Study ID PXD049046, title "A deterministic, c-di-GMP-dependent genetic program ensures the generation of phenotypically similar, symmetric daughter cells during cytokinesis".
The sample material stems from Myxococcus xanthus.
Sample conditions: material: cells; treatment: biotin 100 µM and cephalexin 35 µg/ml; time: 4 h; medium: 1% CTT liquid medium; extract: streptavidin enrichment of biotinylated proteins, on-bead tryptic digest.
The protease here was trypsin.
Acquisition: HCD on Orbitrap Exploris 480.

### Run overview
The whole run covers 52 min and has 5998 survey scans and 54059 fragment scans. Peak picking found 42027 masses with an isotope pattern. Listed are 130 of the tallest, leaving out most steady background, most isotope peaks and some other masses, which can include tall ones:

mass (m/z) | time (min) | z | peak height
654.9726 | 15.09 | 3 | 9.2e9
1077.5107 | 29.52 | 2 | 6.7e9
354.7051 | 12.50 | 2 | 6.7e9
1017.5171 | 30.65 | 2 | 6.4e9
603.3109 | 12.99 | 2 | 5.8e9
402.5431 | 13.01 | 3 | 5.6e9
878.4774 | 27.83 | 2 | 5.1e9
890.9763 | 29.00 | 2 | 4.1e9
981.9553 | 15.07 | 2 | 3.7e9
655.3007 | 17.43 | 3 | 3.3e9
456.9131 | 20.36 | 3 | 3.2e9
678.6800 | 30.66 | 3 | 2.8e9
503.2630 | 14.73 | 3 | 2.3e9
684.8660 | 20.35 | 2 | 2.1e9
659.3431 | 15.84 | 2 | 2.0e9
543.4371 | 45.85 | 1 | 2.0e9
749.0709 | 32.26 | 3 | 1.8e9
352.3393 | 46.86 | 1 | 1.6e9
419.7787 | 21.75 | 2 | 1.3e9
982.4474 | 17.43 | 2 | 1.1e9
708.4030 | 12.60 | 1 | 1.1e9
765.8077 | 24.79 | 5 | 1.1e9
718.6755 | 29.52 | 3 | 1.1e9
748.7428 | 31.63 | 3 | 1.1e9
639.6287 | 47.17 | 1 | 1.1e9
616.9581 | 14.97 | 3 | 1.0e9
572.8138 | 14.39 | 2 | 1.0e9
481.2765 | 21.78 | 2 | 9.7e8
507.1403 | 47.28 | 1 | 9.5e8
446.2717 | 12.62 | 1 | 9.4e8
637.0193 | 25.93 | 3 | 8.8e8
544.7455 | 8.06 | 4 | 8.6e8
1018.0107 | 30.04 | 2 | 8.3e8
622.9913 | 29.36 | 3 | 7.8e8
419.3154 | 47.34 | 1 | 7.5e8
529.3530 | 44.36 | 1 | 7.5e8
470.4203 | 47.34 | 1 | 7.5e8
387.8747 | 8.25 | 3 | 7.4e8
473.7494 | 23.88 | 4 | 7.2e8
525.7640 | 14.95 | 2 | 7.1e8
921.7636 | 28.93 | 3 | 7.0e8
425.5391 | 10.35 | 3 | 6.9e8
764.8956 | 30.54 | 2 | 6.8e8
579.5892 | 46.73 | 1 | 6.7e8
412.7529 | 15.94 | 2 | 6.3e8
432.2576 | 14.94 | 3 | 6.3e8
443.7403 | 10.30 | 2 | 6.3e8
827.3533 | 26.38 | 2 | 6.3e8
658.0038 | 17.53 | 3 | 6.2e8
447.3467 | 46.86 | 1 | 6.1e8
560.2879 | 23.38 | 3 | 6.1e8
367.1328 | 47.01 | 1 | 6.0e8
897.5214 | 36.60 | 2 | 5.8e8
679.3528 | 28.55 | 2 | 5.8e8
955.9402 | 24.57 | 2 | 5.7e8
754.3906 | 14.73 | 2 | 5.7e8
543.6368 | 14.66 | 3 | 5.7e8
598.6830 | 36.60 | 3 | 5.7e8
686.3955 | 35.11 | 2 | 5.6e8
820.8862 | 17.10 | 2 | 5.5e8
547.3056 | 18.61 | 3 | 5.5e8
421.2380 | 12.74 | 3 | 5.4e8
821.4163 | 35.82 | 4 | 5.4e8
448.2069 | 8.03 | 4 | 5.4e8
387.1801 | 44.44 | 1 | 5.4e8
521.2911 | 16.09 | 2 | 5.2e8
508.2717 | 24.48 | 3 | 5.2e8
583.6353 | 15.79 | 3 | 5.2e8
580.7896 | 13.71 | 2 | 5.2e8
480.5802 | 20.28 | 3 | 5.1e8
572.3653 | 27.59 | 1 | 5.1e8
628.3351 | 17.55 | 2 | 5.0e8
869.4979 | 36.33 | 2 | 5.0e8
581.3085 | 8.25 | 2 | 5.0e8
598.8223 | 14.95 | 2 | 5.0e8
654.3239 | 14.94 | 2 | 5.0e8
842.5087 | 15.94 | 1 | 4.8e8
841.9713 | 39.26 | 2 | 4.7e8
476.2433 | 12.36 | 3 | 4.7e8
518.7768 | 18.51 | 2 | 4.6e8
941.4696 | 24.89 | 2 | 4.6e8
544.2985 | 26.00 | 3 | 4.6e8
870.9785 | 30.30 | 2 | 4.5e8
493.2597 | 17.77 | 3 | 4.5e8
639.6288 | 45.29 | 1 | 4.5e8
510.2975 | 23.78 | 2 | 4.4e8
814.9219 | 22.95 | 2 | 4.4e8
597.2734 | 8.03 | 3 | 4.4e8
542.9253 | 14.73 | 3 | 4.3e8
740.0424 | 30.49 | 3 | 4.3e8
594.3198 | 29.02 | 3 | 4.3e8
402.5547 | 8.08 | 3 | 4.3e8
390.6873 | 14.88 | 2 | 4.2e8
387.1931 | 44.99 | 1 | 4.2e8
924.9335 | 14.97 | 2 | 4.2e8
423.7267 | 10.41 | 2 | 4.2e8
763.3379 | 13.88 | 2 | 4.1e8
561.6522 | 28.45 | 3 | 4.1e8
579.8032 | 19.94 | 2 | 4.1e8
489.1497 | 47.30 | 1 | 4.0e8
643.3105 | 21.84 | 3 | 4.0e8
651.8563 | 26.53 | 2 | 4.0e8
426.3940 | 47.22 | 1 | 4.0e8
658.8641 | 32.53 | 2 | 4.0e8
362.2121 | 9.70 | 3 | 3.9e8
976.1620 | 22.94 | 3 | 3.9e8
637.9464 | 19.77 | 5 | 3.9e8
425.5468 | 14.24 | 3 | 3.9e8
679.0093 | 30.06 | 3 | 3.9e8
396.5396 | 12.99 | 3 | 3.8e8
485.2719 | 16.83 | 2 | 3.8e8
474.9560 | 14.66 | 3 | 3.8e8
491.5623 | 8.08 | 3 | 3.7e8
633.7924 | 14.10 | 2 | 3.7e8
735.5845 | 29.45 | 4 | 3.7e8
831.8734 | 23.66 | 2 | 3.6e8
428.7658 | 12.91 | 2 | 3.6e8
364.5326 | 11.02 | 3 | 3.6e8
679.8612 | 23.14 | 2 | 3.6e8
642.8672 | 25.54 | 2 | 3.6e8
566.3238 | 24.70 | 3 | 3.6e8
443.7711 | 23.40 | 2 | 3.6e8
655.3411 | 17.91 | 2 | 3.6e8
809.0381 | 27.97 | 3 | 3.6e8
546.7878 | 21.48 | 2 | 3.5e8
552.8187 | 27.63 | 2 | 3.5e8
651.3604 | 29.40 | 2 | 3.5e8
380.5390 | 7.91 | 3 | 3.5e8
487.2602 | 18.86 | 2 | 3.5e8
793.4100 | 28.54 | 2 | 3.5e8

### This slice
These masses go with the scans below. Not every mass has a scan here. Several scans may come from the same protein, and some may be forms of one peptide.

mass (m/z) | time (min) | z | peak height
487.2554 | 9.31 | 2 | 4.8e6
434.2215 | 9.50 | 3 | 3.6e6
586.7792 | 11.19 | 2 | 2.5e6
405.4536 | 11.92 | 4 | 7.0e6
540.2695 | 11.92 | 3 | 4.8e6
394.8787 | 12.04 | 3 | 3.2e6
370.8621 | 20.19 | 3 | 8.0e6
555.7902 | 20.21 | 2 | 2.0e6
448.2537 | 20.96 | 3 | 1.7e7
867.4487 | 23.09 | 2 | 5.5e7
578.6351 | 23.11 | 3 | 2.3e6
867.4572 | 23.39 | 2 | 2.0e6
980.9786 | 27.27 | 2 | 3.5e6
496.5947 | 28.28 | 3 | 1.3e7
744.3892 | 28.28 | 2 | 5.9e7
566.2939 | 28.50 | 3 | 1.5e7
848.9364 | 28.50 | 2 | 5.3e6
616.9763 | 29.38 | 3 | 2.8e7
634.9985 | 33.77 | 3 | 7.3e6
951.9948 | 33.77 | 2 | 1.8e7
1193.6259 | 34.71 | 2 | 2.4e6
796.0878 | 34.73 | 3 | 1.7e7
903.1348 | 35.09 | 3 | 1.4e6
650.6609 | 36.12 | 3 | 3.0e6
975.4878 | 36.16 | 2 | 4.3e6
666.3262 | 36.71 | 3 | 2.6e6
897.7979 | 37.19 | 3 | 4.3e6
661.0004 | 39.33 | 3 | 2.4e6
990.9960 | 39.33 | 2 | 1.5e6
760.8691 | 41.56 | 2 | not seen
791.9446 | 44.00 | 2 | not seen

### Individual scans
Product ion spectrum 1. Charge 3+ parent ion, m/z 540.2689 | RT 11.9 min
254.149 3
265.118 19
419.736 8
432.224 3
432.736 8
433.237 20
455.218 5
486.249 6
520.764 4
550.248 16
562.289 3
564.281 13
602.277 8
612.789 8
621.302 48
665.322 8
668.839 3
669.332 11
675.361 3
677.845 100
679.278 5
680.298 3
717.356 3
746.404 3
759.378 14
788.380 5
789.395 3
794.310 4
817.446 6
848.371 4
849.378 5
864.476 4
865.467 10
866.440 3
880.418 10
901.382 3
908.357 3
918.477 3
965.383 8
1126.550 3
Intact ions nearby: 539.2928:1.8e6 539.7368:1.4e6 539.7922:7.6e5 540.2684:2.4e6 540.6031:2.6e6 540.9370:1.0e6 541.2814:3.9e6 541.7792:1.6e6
Top hit: TYLNSSDREHLQR, probability 0.99
Protein: Uncharacterized protein (HNV28_16240, A0A7Y4MRR7)
Fragment annotation: y6^2 at 419.736; y8^2 at 520.764; y9^2 at 564.281; y10^2 at 621.302; y11^2 at 677.845; y12^2 at 759.378; b2 at 265.118; b10^2 at 602.277; y10-NH3^2 at 612.789; y11-H2O^2 at 668.839; y11-NH3^2 at 669.332

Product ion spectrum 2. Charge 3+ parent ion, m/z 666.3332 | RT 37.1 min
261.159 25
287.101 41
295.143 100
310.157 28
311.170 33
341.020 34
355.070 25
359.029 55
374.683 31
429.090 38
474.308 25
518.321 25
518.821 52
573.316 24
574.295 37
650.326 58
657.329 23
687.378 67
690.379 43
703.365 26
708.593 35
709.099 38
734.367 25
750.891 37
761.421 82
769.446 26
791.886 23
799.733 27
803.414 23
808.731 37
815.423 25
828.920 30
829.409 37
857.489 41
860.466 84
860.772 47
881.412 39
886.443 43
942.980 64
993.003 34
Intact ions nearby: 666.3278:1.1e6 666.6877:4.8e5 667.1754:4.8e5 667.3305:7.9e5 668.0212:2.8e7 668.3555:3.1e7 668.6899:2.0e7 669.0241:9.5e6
Top hit: M[+15.9949]LVTAYADMQAVIDAVNR, probability 0.40; alternatively MLVTAYADM[+15.9949]QAVIDAVNR, probability 0.15
Protein: histidine kinase (asgA476, Q50853), if the peptide is right
Fragment annotation for the first candidate: y5 at 574.295; y6 at 687.378; y8 at 857.489; b8 at 881.412

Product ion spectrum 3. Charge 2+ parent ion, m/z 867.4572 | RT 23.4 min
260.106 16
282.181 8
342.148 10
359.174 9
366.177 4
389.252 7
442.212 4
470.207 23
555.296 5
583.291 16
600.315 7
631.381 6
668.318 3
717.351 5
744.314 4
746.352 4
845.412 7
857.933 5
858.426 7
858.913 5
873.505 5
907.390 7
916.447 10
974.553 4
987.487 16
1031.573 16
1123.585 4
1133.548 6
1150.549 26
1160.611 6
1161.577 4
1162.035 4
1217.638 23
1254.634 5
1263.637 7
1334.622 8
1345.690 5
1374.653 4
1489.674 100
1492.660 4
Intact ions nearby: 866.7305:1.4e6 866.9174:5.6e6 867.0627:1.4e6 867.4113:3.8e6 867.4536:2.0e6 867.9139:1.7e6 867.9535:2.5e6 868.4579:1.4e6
Top hit: LSSTQGEGTEIEITLR, probability 0.90
Protein: histidine kinase (asgA476, Q50853)
Fragment annotation: y3 at 389.252; y5 at 631.381; y7 at 873.505; y8 at 974.553; y9 at 1031.573; y10 at 1160.611; y11 at 1217.638; y12 at 1345.690; y11-H2O^2 at 600.315

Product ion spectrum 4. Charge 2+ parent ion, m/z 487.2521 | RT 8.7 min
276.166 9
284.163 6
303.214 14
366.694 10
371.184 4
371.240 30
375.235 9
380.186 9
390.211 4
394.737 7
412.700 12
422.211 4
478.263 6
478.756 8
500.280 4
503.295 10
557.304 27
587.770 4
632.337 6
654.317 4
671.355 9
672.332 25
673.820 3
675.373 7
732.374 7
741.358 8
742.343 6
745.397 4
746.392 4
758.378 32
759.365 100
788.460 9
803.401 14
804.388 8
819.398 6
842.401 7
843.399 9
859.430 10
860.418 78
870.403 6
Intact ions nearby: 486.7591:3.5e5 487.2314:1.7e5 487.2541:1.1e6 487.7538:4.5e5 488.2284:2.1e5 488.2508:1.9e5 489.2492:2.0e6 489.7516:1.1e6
Top hit: LTSN[+0.9840]GEPVR, probability 0.98
Protein: histidine kinase (asgA476, Q50853)
Fragment annotation: y3 at 371.240; y4 at 500.280; y5 at 557.304; y6 at 672.332; y7 at 759.365; y7^2 at 380.186; y8 at 860.418; y6-H2O at 654.317; y7-H2O at 741.358; y7-NH3 at 742.343; y7-H2O^2 at 371.184; y8-H2O at 842.401; b3-H2O at 284.163

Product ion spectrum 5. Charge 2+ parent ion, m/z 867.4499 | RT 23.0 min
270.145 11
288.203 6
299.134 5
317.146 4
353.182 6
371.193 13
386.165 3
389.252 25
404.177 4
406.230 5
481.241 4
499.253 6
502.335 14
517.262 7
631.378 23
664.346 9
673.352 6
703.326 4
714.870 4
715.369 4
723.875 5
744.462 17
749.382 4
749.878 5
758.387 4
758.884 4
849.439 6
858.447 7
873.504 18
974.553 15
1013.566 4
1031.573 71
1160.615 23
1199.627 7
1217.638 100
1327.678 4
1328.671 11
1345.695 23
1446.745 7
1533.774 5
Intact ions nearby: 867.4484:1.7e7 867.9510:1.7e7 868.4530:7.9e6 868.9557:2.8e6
Same precursor as scan 3 and at about the same time. The peaks in common include that scan's y3, y5, y7, y8, y9, y10, y11 and y12.
Top hit: LSSTQGEGTEIEITLR, probability 0.99
Protein: histidine kinase (asgA476, Q50853)
Fragment annotation: y2 at 288.203; y3 at 389.252; y4 at 502.335; y5 at 631.378; y6 at 744.462; y7 at 873.504; y8 at 974.553; y9 at 1031.573; y10 at 1160.615; y11 at 1217.638; y12 at 1345.695; y12^2 at 673.352; y13 at 1446.745; y13^2 at 723.875; y14 at 1533.774; b5 at 517.262; b7 at 703.326; y9-H2O at 1013.566; y11-H2O at 1199.627; y12-H2O at 1327.678; y12-NH3 at 1328.671; y12-H2O^2 at 664.346; y13-H2O^2 at 714.870; y13-NH3^2 at 715.369; y14-H2O^2 at 758.387; y14-NH3^2 at 758.884; b3-H2O at 270.145; b4-H2O at 371.193; b5-H2O at 499.253; prec-H2O^2 at 858.447; int STQ-H2O at 299.134; int STQ at 317.146; int SSTQ at 404.177

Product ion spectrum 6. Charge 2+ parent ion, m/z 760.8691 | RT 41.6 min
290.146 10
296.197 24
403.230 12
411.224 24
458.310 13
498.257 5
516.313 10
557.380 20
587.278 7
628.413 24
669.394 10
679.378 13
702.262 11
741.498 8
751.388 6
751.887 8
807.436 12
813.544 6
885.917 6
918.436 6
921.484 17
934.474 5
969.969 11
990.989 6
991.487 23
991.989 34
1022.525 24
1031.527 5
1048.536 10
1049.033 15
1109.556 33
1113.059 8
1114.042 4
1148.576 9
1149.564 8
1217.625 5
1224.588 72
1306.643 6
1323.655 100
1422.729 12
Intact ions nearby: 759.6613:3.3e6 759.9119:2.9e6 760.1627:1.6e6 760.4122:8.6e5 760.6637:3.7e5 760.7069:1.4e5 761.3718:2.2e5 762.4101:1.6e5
Top hit: no peptide assigned

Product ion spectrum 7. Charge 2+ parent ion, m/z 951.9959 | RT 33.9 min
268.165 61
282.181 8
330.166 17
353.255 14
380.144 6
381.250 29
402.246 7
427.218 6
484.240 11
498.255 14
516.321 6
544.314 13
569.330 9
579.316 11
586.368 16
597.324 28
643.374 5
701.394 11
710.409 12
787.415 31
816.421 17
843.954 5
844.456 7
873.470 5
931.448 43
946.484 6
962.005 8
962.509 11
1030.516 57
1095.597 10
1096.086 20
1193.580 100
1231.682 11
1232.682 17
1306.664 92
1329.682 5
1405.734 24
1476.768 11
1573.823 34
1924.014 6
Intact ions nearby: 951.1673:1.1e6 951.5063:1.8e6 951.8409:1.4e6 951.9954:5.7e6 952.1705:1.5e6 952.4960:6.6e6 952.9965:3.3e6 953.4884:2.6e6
Top hit: SELPAVLYVDDDALNLR, probability 0.99
Protein: histidine kinase (asgA476, Q50853)
Fragment annotation: y3 at 402.246; y5 at 586.368; y6 at 701.394; y7 at 816.421; y8 at 931.448; y9 at 1030.516; y10 at 1193.580; y11 at 1306.664; y12 at 1405.734; y13 at 1476.768; y14 at 1573.823; y14^2 at 787.415; y15^2 at 843.954; b3 at 330.166; b4 at 427.218; b5 at 498.255; b6 at 597.324; b7 at 710.409; b8 at 873.470; b6-H2O at 579.316; a6 at 569.330; int PAV at 268.165; int LPA at 282.181; int LPAV at 381.250; int PAVLY at 544.314; y15^2+i at 844.456

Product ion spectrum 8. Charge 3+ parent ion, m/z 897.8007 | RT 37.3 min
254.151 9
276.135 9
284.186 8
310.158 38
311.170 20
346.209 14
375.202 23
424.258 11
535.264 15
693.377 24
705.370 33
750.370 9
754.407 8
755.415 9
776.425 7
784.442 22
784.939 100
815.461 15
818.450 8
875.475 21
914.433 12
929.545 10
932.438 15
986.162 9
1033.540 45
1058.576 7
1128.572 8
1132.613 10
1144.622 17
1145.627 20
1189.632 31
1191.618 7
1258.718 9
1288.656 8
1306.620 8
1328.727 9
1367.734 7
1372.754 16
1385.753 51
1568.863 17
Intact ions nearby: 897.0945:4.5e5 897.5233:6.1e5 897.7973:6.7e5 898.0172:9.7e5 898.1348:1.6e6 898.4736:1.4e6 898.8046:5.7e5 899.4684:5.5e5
Top hit: VFQPMFTTK[+226.0776]PVGVGTGLGLSIC[+57.0215]R, probability 0.40
Protein: histidine kinase (asgA476, Q50853), if the peptide is right
Fragment annotation: y4 at 535.264; y6 at 705.370; y7 at 818.450; y8 at 875.475; y10 at 1033.540; y11 at 1132.613; y12 at 1189.632; y14 at 1385.753; y14^2 at 693.377; b3 at 375.202; b6 at 750.370; b9 at 1306.620; y14-H2O at 1367.734; int PVG at 254.151; int PMFTTK[+226.0776] at 932.438

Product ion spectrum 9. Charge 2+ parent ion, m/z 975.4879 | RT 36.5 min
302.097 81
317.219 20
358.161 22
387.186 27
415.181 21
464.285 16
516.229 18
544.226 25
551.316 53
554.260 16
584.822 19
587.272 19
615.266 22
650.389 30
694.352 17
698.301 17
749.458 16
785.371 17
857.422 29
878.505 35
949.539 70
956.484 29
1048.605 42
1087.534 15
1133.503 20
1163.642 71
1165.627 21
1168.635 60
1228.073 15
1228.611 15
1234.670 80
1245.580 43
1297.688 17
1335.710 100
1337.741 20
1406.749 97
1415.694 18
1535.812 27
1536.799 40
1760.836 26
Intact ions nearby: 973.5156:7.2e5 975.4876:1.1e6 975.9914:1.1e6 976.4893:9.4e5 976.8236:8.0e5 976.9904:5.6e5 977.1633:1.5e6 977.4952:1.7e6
Top hit: GEDLEATADVAEVVSFAVK, probability 0.99
Protein: histidine kinase (asgA476, Q50853)
Fragment annotation: y3 at 317.219; y4 at 464.285; y5 at 551.316; y6 at 650.389; y7 at 749.458; y8 at 878.505; y9 at 949.539; y10 at 1048.605; y11 at 1163.642; y12 at 1234.670; y13 at 1335.710; y14 at 1406.749; y15 at 1535.812; b3 at 302.097; b4 at 415.181; b5 at 544.226; b6 at 615.266; b7-H2O at 698.301; a4 at 387.186; a5 at 516.229; a6 at 587.272; int EDL at 358.161
Another precursor seems to contribute: FGGPIGDVRDPETGLGIGTMVYGDFSIR (3+), giving y6 at 694.352; y7 at 857.422; y8 at 956.484; y9 at 1087.534; y13 at 1415.694

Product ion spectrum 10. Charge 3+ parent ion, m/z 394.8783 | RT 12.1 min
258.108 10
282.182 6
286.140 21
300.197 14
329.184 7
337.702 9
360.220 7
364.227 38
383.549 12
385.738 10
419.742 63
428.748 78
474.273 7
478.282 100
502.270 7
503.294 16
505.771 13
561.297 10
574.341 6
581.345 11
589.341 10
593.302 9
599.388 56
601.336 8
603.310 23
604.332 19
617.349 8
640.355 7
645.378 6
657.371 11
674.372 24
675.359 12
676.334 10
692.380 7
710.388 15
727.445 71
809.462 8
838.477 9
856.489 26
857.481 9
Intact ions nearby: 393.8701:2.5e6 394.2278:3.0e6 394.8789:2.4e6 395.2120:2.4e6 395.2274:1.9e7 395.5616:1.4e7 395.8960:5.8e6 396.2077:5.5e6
Top hit: TAAADLHTVAGR, probability 0.90
Protein: Probable transcriptional regulatory protein MXAN_4974 (MXAN_4974, Q1D2J3)
Fragment annotation: y5 at 503.294; y6 at 640.355; y10^2 at 505.771

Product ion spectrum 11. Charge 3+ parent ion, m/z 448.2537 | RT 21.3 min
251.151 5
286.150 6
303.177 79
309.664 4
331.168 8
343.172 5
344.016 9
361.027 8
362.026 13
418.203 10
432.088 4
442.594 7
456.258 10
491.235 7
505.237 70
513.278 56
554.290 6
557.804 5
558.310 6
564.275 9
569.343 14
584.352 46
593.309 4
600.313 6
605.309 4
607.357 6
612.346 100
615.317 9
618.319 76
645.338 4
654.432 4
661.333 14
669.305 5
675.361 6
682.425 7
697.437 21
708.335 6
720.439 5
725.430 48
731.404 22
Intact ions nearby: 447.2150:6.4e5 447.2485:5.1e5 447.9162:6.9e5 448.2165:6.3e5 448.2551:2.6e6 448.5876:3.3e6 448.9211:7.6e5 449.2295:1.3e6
Top hit: RGEIGVILSDQR, probability 0.99
Protein: histidine kinase (asgA476, Q50853)
Fragment annotation: y2 at 303.177; y3 at 418.203; y4 at 505.237; y5 at 618.319; y5^2 at 309.664; y6 at 731.404; b3 at 343.172; b4 at 456.258; b5 at 513.278; b6 at 612.346; b7 at 725.430; y2-NH3 at 286.150; y5-H2O at 600.313; a6 at 584.352; a7 at 697.437

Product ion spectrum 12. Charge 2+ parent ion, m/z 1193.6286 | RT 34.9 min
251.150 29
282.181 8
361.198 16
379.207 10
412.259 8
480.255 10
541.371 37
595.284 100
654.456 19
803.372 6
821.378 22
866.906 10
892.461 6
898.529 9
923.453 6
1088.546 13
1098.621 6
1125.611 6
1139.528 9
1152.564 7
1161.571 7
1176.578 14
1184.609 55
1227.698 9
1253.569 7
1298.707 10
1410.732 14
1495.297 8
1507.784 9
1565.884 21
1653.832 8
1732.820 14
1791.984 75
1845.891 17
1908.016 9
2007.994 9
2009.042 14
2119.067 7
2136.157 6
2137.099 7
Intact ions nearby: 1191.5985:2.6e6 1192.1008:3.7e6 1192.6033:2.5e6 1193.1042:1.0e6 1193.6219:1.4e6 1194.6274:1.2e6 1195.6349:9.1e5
Top hit: HLQTDPEPAVAETVEDLPALIK, probability 0.99
Protein: histidine kinase (asgA476, Q50853)
Fragment annotation: y5 at 541.371; y6 at 654.456; y8 at 898.529; y10 at 1098.621; y11 at 1227.698; y12 at 1298.707; y15 at 1565.884; y17 at 1791.984; b2 at 251.150; b3 at 379.207; b4 at 480.255; b5 at 595.284; b7 at 821.378; b10 at 1088.546; b16 at 1732.820; b16^2 at 866.906; b17 at 1845.891; b17^2 at 923.453; y20-NH3 at 2119.067; b3-H2O at 361.198; b7-H2O at 803.372; prec-H2O^2 at 1184.609; int LPA at 282.181

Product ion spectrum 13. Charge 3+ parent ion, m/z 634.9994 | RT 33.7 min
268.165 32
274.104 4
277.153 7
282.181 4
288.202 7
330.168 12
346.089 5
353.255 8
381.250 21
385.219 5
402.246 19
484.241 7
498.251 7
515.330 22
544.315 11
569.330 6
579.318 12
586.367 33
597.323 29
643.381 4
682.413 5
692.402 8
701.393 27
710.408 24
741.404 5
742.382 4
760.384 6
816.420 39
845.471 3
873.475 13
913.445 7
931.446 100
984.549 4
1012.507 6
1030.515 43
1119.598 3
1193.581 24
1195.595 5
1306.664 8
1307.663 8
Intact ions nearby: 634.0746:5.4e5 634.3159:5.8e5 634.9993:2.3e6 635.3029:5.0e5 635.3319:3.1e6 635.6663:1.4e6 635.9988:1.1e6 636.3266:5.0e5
Same neutral mass as scan 7, at another charge and at about the same time. The peaks in common include scan 7's y3, y5, y6, y7, y8, y9, y10 and y11.
Top hit: SELPAVLYVDDDALNLR, probability 0.99
Protein: histidine kinase (asgA476, Q50853)
Fragment annotation: y2 at 288.202; y3 at 402.246; y4 at 515.330; y5 at 586.367; y6 at 701.393; y7 at 816.420; y8 at 931.446; y9 at 1030.515; y10 at 1193.581; y11 at 1306.664; b3 at 330.168; b5 at 498.251; b6 at 597.323; b7 at 710.408; b8 at 873.475; y3-NH3 at 385.219; y8-H2O at 913.445; y9-H2O at 1012.507; b6-H2O at 579.318; b7-H2O at 692.402; a6 at 569.330; a7 at 682.413; a8 at 845.471; int PAV at 268.165; int LY at 277.153; int LPA at 282.181; int DDD at 346.089; int LPAV at 381.250; int PAVLY at 544.315; int PAVLYV at 643.381; y11+i at 1307.663

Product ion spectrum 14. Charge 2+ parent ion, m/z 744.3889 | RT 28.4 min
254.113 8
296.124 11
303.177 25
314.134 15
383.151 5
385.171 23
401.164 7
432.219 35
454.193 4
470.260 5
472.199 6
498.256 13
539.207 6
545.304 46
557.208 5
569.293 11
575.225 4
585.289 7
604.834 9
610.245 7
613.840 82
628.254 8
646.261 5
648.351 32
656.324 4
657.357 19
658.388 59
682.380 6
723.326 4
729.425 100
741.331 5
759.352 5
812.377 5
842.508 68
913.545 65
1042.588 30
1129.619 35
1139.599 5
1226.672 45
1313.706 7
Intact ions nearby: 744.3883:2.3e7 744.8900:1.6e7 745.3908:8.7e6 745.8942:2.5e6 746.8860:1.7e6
Top hit: SSSPSEALALLEQR, probability 0.99
Protein: histidine kinase (asgA476, Q50853)
Fragment annotation: y2 at 303.177; y3 at 432.219; y4 at 545.304; y5 at 658.388; y6 at 729.425; y7 at 842.508; y8 at 913.545; y9 at 1042.588; y10 at 1129.619; y11 at 1226.672; y11^2 at 613.840; y12 at 1313.706; y12^2 at 657.357; b6 at 575.225; b7 at 646.261; b8 at 759.352; y11-H2O^2 at 604.834; y12-H2O^2 at 648.351; b7-H2O at 628.254; b9-H2O at 812.377; int PSE-H2O at 296.124; int PSE at 314.134; int PSEA at 385.171; int SPSE at 401.164; int PSEAL at 498.256; int PSEALA at 569.293

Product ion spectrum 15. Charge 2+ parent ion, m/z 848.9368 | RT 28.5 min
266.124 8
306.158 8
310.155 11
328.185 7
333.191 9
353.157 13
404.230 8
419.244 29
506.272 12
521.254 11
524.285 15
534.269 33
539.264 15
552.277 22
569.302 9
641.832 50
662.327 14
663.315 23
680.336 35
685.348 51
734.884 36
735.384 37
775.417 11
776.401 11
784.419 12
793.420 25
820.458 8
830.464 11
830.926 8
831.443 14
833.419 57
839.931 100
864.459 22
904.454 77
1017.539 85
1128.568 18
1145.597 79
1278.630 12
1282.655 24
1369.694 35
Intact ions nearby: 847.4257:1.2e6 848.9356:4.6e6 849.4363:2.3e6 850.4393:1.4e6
Top hit: EVVSHQLAGIEDLMR, probability 0.99
Protein: Uncharacterized protein (HNV28_16240, A0A7Y4MRR7)
Fragment annotation: y2 at 306.158; y3 at 419.244; y4 at 534.269; y5 at 663.315; y6 at 776.401; y7 at 833.419; y8 at 904.454; y9 at 1017.539; y10 at 1145.597; y11 at 1282.655; y11^2 at 641.832; y12 at 1369.694; y12^2 at 685.348; y13^2 at 734.884; y14^2 at 784.419; b3 at 328.185; b5 at 552.277; b6 at 680.336; b7 at 793.420; b8 at 864.459; b12 at 1278.630; y10-NH3 at 1128.568; b6-H2O at 662.327; b7-H2O at 775.417; a5 at 524.285; prec-H2O^2 at 839.931; int HQ at 266.124; int SHQ at 353.157; y13^2+i at 735.384

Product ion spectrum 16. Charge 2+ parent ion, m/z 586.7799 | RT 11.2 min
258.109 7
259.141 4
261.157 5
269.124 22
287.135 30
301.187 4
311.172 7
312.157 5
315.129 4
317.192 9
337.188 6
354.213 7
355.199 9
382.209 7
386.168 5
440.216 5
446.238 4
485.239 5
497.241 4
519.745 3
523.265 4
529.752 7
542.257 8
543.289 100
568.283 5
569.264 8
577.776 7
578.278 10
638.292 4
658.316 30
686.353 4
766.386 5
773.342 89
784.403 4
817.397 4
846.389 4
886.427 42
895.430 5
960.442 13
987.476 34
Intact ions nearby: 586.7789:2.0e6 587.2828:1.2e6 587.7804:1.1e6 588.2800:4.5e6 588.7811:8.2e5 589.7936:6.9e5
Top hit: ANTLDDPEAAR, probability 0.99
Protein: Uncharacterized protein (HNV28_16240, A0A7Y4MRR7)
Fragment annotation: y3 at 317.192; y4 at 446.238; y5 at 543.289; y6 at 658.316; y7 at 773.342; y8 at 886.427; y9 at 987.476; b3 at 287.135; y9-H2O^2 at 485.239; y10-H2O^2 at 542.257; b3-H2O at 269.124; b4-H2O at 382.209; b5-H2O at 497.241; a3 at 259.141; prec-H2O^2 at 577.776

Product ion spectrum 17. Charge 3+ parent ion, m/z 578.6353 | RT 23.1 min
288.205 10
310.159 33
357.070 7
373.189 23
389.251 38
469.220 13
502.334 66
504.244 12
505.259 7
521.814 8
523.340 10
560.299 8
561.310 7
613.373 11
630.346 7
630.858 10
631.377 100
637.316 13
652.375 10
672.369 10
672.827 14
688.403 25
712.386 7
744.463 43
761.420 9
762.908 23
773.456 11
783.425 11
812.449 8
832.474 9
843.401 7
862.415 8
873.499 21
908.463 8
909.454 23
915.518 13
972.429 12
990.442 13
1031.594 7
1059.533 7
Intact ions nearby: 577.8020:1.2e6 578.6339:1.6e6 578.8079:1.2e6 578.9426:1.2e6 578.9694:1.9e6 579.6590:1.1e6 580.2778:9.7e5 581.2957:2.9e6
Same neutral mass as scan 5, in a different charge state and at about the same time. Recurring here: scan 5's y2, y3, y4, y5, y6, y7 and y9.
Top hit: LSSTQGEGTEIEITLR, probability 0.90
Protein: histidine kinase (asgA476, Q50853)
Fragment annotation: y2 at 288.205; y3 at 389.251; y4 at 502.334; y5 at 631.377; y6 at 744.463; y7 at 873.499; y9 at 1031.594; b10 at 990.442; y5-H2O at 613.373; b10-H2O at 972.429

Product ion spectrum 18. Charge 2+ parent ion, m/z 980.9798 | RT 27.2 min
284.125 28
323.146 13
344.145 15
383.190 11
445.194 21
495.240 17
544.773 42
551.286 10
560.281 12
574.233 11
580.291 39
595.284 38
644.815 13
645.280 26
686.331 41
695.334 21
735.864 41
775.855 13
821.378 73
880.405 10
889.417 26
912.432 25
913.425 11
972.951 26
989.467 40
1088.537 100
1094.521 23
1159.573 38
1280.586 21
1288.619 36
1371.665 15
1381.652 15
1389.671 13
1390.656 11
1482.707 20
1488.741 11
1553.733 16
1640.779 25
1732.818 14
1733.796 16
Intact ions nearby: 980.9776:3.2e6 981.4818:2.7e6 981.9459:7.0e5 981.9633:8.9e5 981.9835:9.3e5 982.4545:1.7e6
Against scan 12, this peptide measures about 425.30 Da lighter. Recurring here: that scan's b5, b7, b10 and b16.
Top hit: HLQTDPEPAVAETVEDLP, probability 0.99
Protein: histidine kinase (asgA476, Q50853)
Fragment annotation: b5 at 595.284; b7 at 821.378; b9 at 989.467; b9^2 at 495.240; b10 at 1088.537; b10^2 at 544.773; b11 at 1159.573; b11^2 at 580.291; b12 at 1288.619; b12^2 at 644.815; b13 at 1389.671; b13^2 at 695.334; b14 at 1488.741; b16 at 1732.818; b13-H2O at 1371.665; b13-H2O^2 at 686.331; b14-H2O^2 at 735.864; int VED at 344.145; int TVED at 445.194

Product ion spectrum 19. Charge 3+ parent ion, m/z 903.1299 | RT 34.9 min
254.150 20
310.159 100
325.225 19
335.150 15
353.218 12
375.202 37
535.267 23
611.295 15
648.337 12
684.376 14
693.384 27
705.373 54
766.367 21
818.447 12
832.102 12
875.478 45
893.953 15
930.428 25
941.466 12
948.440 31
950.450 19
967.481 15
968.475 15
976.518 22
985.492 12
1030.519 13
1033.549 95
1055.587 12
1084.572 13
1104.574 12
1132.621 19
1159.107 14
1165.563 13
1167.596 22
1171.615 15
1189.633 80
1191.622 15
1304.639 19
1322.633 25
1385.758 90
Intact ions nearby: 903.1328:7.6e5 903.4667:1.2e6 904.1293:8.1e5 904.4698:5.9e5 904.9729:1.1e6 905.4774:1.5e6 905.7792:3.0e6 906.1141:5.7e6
Top hit: VFQPM[+15.9949]FTTK[+226.0776]PVGVGTGLGLSIC[+57.0215]R, probability 0.85
Protein: histidine kinase (asgA476, Q50853)
Fragment annotation: y2 at 335.150; y4 at 535.267; y6 at 705.373; y7 at 818.447; y8 at 875.478; y9 at 976.518; y10 at 1033.549; y11 at 1132.621; y12 at 1189.633; y14 at 1385.758; y14^2 at 693.384; y22^2 at 1304.639; b3 at 375.202; b6 at 766.367; b9 at 1322.633; b18^2 at 1030.519; y12-H2O at 1171.615; y14-H2O^2 at 684.376; b8-H2O at 950.450; int PVG at 254.150; int PVGV at 353.218

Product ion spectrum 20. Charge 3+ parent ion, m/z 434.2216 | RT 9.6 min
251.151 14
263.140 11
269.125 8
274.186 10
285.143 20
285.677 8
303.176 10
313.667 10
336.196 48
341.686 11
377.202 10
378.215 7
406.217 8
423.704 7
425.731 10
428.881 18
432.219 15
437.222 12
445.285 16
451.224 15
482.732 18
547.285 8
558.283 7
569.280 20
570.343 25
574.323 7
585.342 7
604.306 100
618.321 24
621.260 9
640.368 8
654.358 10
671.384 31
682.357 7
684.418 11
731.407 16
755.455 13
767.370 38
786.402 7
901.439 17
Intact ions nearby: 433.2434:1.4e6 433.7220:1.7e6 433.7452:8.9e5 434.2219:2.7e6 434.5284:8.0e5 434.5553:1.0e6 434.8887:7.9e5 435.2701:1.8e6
Relative to scan 16, the neutral mass is about 128.10 Da heavier. Shifted by that mass: scan 16's y3 to 445.285 (y4 here), y4 to 574.323 (y5 here), y5 to 671.384 (y6 here), y6 to 786.402 (y7 here), y7 to 901.439 (y8 here).
Top hit: ANTLDDPEAARK, probability 0.99
Protein: Uncharacterized protein (HNV28_16240, A0A7Y4MRR7)
Fragment annotation: y4 at 445.285; y5 at 574.323; y6 at 671.384; y6^2 at 336.196; y7 at 786.402; y8 at 901.439; y8^2 at 451.224; y10^2 at 558.283; y6-NH3 at 654.358; b3-H2O at 269.125

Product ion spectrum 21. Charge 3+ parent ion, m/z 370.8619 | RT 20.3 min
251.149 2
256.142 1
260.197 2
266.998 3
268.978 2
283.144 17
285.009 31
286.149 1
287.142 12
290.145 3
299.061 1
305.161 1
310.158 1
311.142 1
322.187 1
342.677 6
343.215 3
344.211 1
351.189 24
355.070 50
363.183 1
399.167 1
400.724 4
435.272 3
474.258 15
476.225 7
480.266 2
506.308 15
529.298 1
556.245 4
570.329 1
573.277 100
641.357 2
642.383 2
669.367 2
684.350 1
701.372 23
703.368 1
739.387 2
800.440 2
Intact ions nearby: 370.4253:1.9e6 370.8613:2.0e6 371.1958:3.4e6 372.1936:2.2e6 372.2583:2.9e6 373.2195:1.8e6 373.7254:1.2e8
Top hit: YFVKPWDR, probability 0.99
Protein: histidine kinase (asgA476, Q50853)
Fragment annotation: y2 at 290.145; y3 at 476.225; y4 at 573.277; y4^2 at 287.142; y5 at 701.372; y5^2 at 351.189; y6 at 800.440; y6^2 at 400.724; y7^2 at 474.258; b2 at 311.142; y4-NH3 at 556.245; y5-NH3 at 684.350; y5-NH3^2 at 342.677; a2 at 283.144; int PWD at 399.167

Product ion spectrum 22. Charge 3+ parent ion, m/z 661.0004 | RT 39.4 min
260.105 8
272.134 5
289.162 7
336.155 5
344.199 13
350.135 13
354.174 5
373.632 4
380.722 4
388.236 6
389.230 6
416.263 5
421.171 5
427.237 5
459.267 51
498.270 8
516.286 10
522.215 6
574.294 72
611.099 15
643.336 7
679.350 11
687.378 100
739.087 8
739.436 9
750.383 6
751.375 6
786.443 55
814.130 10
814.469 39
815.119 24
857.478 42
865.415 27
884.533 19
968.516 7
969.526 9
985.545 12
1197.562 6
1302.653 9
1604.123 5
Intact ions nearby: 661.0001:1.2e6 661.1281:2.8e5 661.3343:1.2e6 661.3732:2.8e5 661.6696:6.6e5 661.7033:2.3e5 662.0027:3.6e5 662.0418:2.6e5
Top hit: MLVTAYADMQAVIDAVNR, probability 0.99
Protein: histidine kinase (asgA476, Q50853)
Fragment annotation: y2 at 289.162; y3 at 388.236; y4 at 459.267; y5 at 574.294; y6 at 687.378; y7 at 786.443; y8 at 857.478; y9 at 985.545; y12 at 1302.653; b3 at 344.199; b5 at 516.286; b6 at 679.350; b7 at 750.383; b8 at 865.415; y2-NH3 at 272.134; y9-NH3 at 968.516; b4-H2O at 427.237; b5-H2O at 498.270; int MQ at 260.105; int TAY at 336.155; int YAD at 350.135; int AYAD at 421.171

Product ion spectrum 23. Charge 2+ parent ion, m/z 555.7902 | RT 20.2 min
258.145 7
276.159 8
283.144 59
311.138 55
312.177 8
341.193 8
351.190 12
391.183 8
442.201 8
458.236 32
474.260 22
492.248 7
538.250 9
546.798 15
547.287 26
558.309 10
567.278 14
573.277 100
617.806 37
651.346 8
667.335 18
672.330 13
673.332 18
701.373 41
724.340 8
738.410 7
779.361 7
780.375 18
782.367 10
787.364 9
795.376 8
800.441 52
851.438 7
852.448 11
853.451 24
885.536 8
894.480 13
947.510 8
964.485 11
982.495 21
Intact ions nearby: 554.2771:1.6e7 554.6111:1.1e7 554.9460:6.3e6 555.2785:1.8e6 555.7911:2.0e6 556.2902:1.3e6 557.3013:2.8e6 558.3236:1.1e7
The same neutral mass as scan 21, in a different charge state and at about the same time. Recurring here: that scan's b2, y4, y5, y5^2, y6 and y7^2.
Top hit: YFVKPWDR, probability 0.99
Protein: histidine kinase (asgA476, Q50853)
Fragment annotation: y4 at 573.277; y5 at 701.373; y5^2 at 351.190; y6 at 800.441; y7 at 947.510; y7^2 at 474.260; b2 at 311.138; a2 at 283.144

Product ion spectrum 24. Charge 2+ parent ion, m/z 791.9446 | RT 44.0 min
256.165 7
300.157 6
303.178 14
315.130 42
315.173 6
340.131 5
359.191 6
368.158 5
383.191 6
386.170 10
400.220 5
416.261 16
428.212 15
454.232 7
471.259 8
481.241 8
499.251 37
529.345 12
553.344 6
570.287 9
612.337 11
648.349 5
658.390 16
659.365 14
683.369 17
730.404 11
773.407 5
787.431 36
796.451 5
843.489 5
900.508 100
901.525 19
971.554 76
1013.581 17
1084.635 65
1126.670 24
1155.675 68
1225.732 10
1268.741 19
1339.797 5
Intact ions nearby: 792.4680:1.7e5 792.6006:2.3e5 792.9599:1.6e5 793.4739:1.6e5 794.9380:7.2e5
Top hit: DGAALALALEELLQR, probability 0.99
Protein: Serine/threonine protein kinase (MXAN_2156, Q1DAE4)
Fragment annotation: y2 at 303.178; y3 at 416.261; y4 at 529.345; y5 at 658.390; y6 at 787.431; y7 at 900.508; y8 at 971.554; y9 at 1084.635; y10 at 1155.675; y11 at 1268.741; y12 at 1339.797; b4 at 315.130; b5 at 428.212; b6 at 499.251; b7 at 612.337; b8 at 683.369; b9 at 796.451; b6-H2O at 481.241; a5 at 400.220; a6 at 471.259; int AAL at 256.165

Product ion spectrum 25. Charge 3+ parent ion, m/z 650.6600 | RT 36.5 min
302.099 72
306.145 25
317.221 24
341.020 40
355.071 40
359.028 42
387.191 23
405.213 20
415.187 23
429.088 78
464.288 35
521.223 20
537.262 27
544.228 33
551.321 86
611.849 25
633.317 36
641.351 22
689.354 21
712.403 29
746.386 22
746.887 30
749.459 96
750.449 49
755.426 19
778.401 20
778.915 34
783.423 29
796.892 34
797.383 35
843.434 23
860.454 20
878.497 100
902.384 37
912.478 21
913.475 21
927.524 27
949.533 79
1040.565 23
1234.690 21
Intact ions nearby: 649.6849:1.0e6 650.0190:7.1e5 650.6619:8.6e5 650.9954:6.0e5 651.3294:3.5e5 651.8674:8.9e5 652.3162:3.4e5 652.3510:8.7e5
Same neutral mass as scan 9, in a different charge state and at about the same time. The peaks in common include scan 9's b5, y3, y4, y5, y7, y8, y9 and y12.
Top hit: GEDLEATADVAEVVSFAVK, probability 0.99
Protein: histidine kinase (asgA476, Q50853)
Fragment annotation: y3 at 317.221; y4 at 464.288; y5 at 551.321; y7 at 749.459; y8 at 878.497; y9 at 949.533; y12 at 1234.690; b3 at 302.099; b4 at 415.187; b5 at 544.228; b9 at 902.384; a4 at 387.191; int SFA at 306.145; int VSFA at 405.213

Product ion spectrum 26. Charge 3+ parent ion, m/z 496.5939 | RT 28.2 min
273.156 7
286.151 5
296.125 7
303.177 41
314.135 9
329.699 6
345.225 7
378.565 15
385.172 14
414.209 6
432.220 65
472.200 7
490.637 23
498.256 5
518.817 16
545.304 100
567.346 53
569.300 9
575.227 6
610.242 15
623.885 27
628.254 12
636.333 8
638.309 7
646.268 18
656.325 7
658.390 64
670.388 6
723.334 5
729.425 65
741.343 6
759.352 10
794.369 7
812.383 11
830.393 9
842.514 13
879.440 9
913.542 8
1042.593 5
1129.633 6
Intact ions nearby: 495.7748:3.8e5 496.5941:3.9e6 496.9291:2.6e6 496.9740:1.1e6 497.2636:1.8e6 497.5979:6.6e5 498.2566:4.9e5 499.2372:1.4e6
The same neutral mass as scan 14, in a different charge state and at about the same time. Shared peaks include that scan's y3, y4, y5, y6, y7, y8, y9 and y10.
Top hit: SSSPSEALALLEQR, probability 0.99
Protein: histidine kinase (asgA476, Q50853)
Fragment annotation: y2 at 303.177; y3 at 432.220; y4 at 545.304; y4^2 at 273.156; y5 at 658.390; y5^2 at 329.699; y6 at 729.425; y7 at 842.514; y8 at 913.542; y9 at 1042.593; y10 at 1129.633; b6 at 575.227; b7 at 646.268; b8 at 759.352; b9 at 830.393; y2-NH3 at 286.151; y3-H2O at 414.209; b7-H2O at 628.254; b8-H2O at 741.343; b9-H2O at 812.383; int PSE-H2O at 296.125; int PSE at 314.135; int PSEA at 385.172; int PSEAL at 498.256

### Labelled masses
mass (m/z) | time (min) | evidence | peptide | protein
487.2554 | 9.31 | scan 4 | LTSN[+0.9840]GEPVR | asgA476
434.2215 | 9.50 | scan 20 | ANTLDDPEAARK | Uncharacterized protein (A0A7Y4MRR7)
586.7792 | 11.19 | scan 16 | ANTLDDPEAAR | Uncharacterized protein (A0A7Y4MRR7)
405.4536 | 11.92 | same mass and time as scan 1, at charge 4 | TYLNSSDREHLQR | Uncharacterized protein (A0A7Y4MRR7)
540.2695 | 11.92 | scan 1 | TYLNSSDREHLQR | Uncharacterized protein (A0A7Y4MRR7)
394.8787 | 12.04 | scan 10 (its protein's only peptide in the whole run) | TAAADLHTVAGR | MXAN_4974 (rests on one peptide)
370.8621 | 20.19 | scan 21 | YFVKPWDR | asgA476
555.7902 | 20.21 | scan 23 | YFVKPWDR | asgA476
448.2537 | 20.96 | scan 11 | RGEIGVILSDQR | asgA476
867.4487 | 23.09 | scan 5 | LSSTQGEGTEIEITLR | asgA476
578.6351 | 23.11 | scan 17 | LSSTQGEGTEIEITLR | asgA476
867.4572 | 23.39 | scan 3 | LSSTQGEGTEIEITLR | asgA476
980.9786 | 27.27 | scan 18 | HLQTDPEPAVAETVEDLP | asgA476
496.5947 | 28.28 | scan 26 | SSSPSEALALLEQR | asgA476
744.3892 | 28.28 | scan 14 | SSSPSEALALLEQR | asgA476
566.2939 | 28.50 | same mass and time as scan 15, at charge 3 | EVVSHQLAGIEDLMR | Uncharacterized protein (A0A7Y4MRR7)
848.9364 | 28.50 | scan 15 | EVVSHQLAGIEDLMR | Uncharacterized protein (A0A7Y4MRR7)
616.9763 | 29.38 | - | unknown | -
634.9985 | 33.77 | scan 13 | SELPAVLYVDDDALNLR | asgA476
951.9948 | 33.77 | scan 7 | SELPAVLYVDDDALNLR | asgA476
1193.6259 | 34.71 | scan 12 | HLQTDPEPAVAETVEDLPALIK | asgA476
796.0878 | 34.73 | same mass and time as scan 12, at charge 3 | HLQTDPEPAVAETVEDLPALIK | asgA476
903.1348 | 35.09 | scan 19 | VFQPM[+15.9949]FTTK[+226.0776]PVGVGTGLGLSIC[+57.0215]R | asgA476
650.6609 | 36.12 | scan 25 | GEDLEATADVAEVVSFAVK | asgA476
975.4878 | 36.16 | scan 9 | GEDLEATADVAEVVSFAVK | asgA476
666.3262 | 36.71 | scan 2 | M[+15.9949]LVTAYADMQAVIDAVNR (only a guess) | asgA476, if the peptide is right
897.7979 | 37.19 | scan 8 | VFQPMFTTK[+226.0776]PVGVGTGLGLSIC[+57.0215]R (only a guess) | asgA476, if the peptide is right
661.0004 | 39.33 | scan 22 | MLVTAYADMQAVIDAVNR | asgA476
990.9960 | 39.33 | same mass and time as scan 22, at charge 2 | MLVTAYADMQAVIDAVNR | asgA476
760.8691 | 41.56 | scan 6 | unknown | -
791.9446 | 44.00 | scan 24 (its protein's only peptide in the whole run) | DGAALALALEELLQR | Serine/threonine protein kinase (Q1DAE4) (rests on one peptide)

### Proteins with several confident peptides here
- Scans 1, 15, 16 and 20: 4 peptides of Uncharacterized protein (HNV28_16240, A0A7Y4MRR7). These scans cover residues 63-74, 141-153 and 196-210 of its 267 residues.
- Scans 3, 4, 5, 7, 9, 11, 12, 13, 14, 17, 18, 19, 21, 22, 23, 25 and 26: 11 peptides of histidine kinase (asgA476, Q50853). These scans cover residues 4-20, 35-60, 83-100, 106-113, 188-209, 231-249, 261-269, 331-353 and 365-380 of its 385 residues. Scans 2 and 8 may belong here too.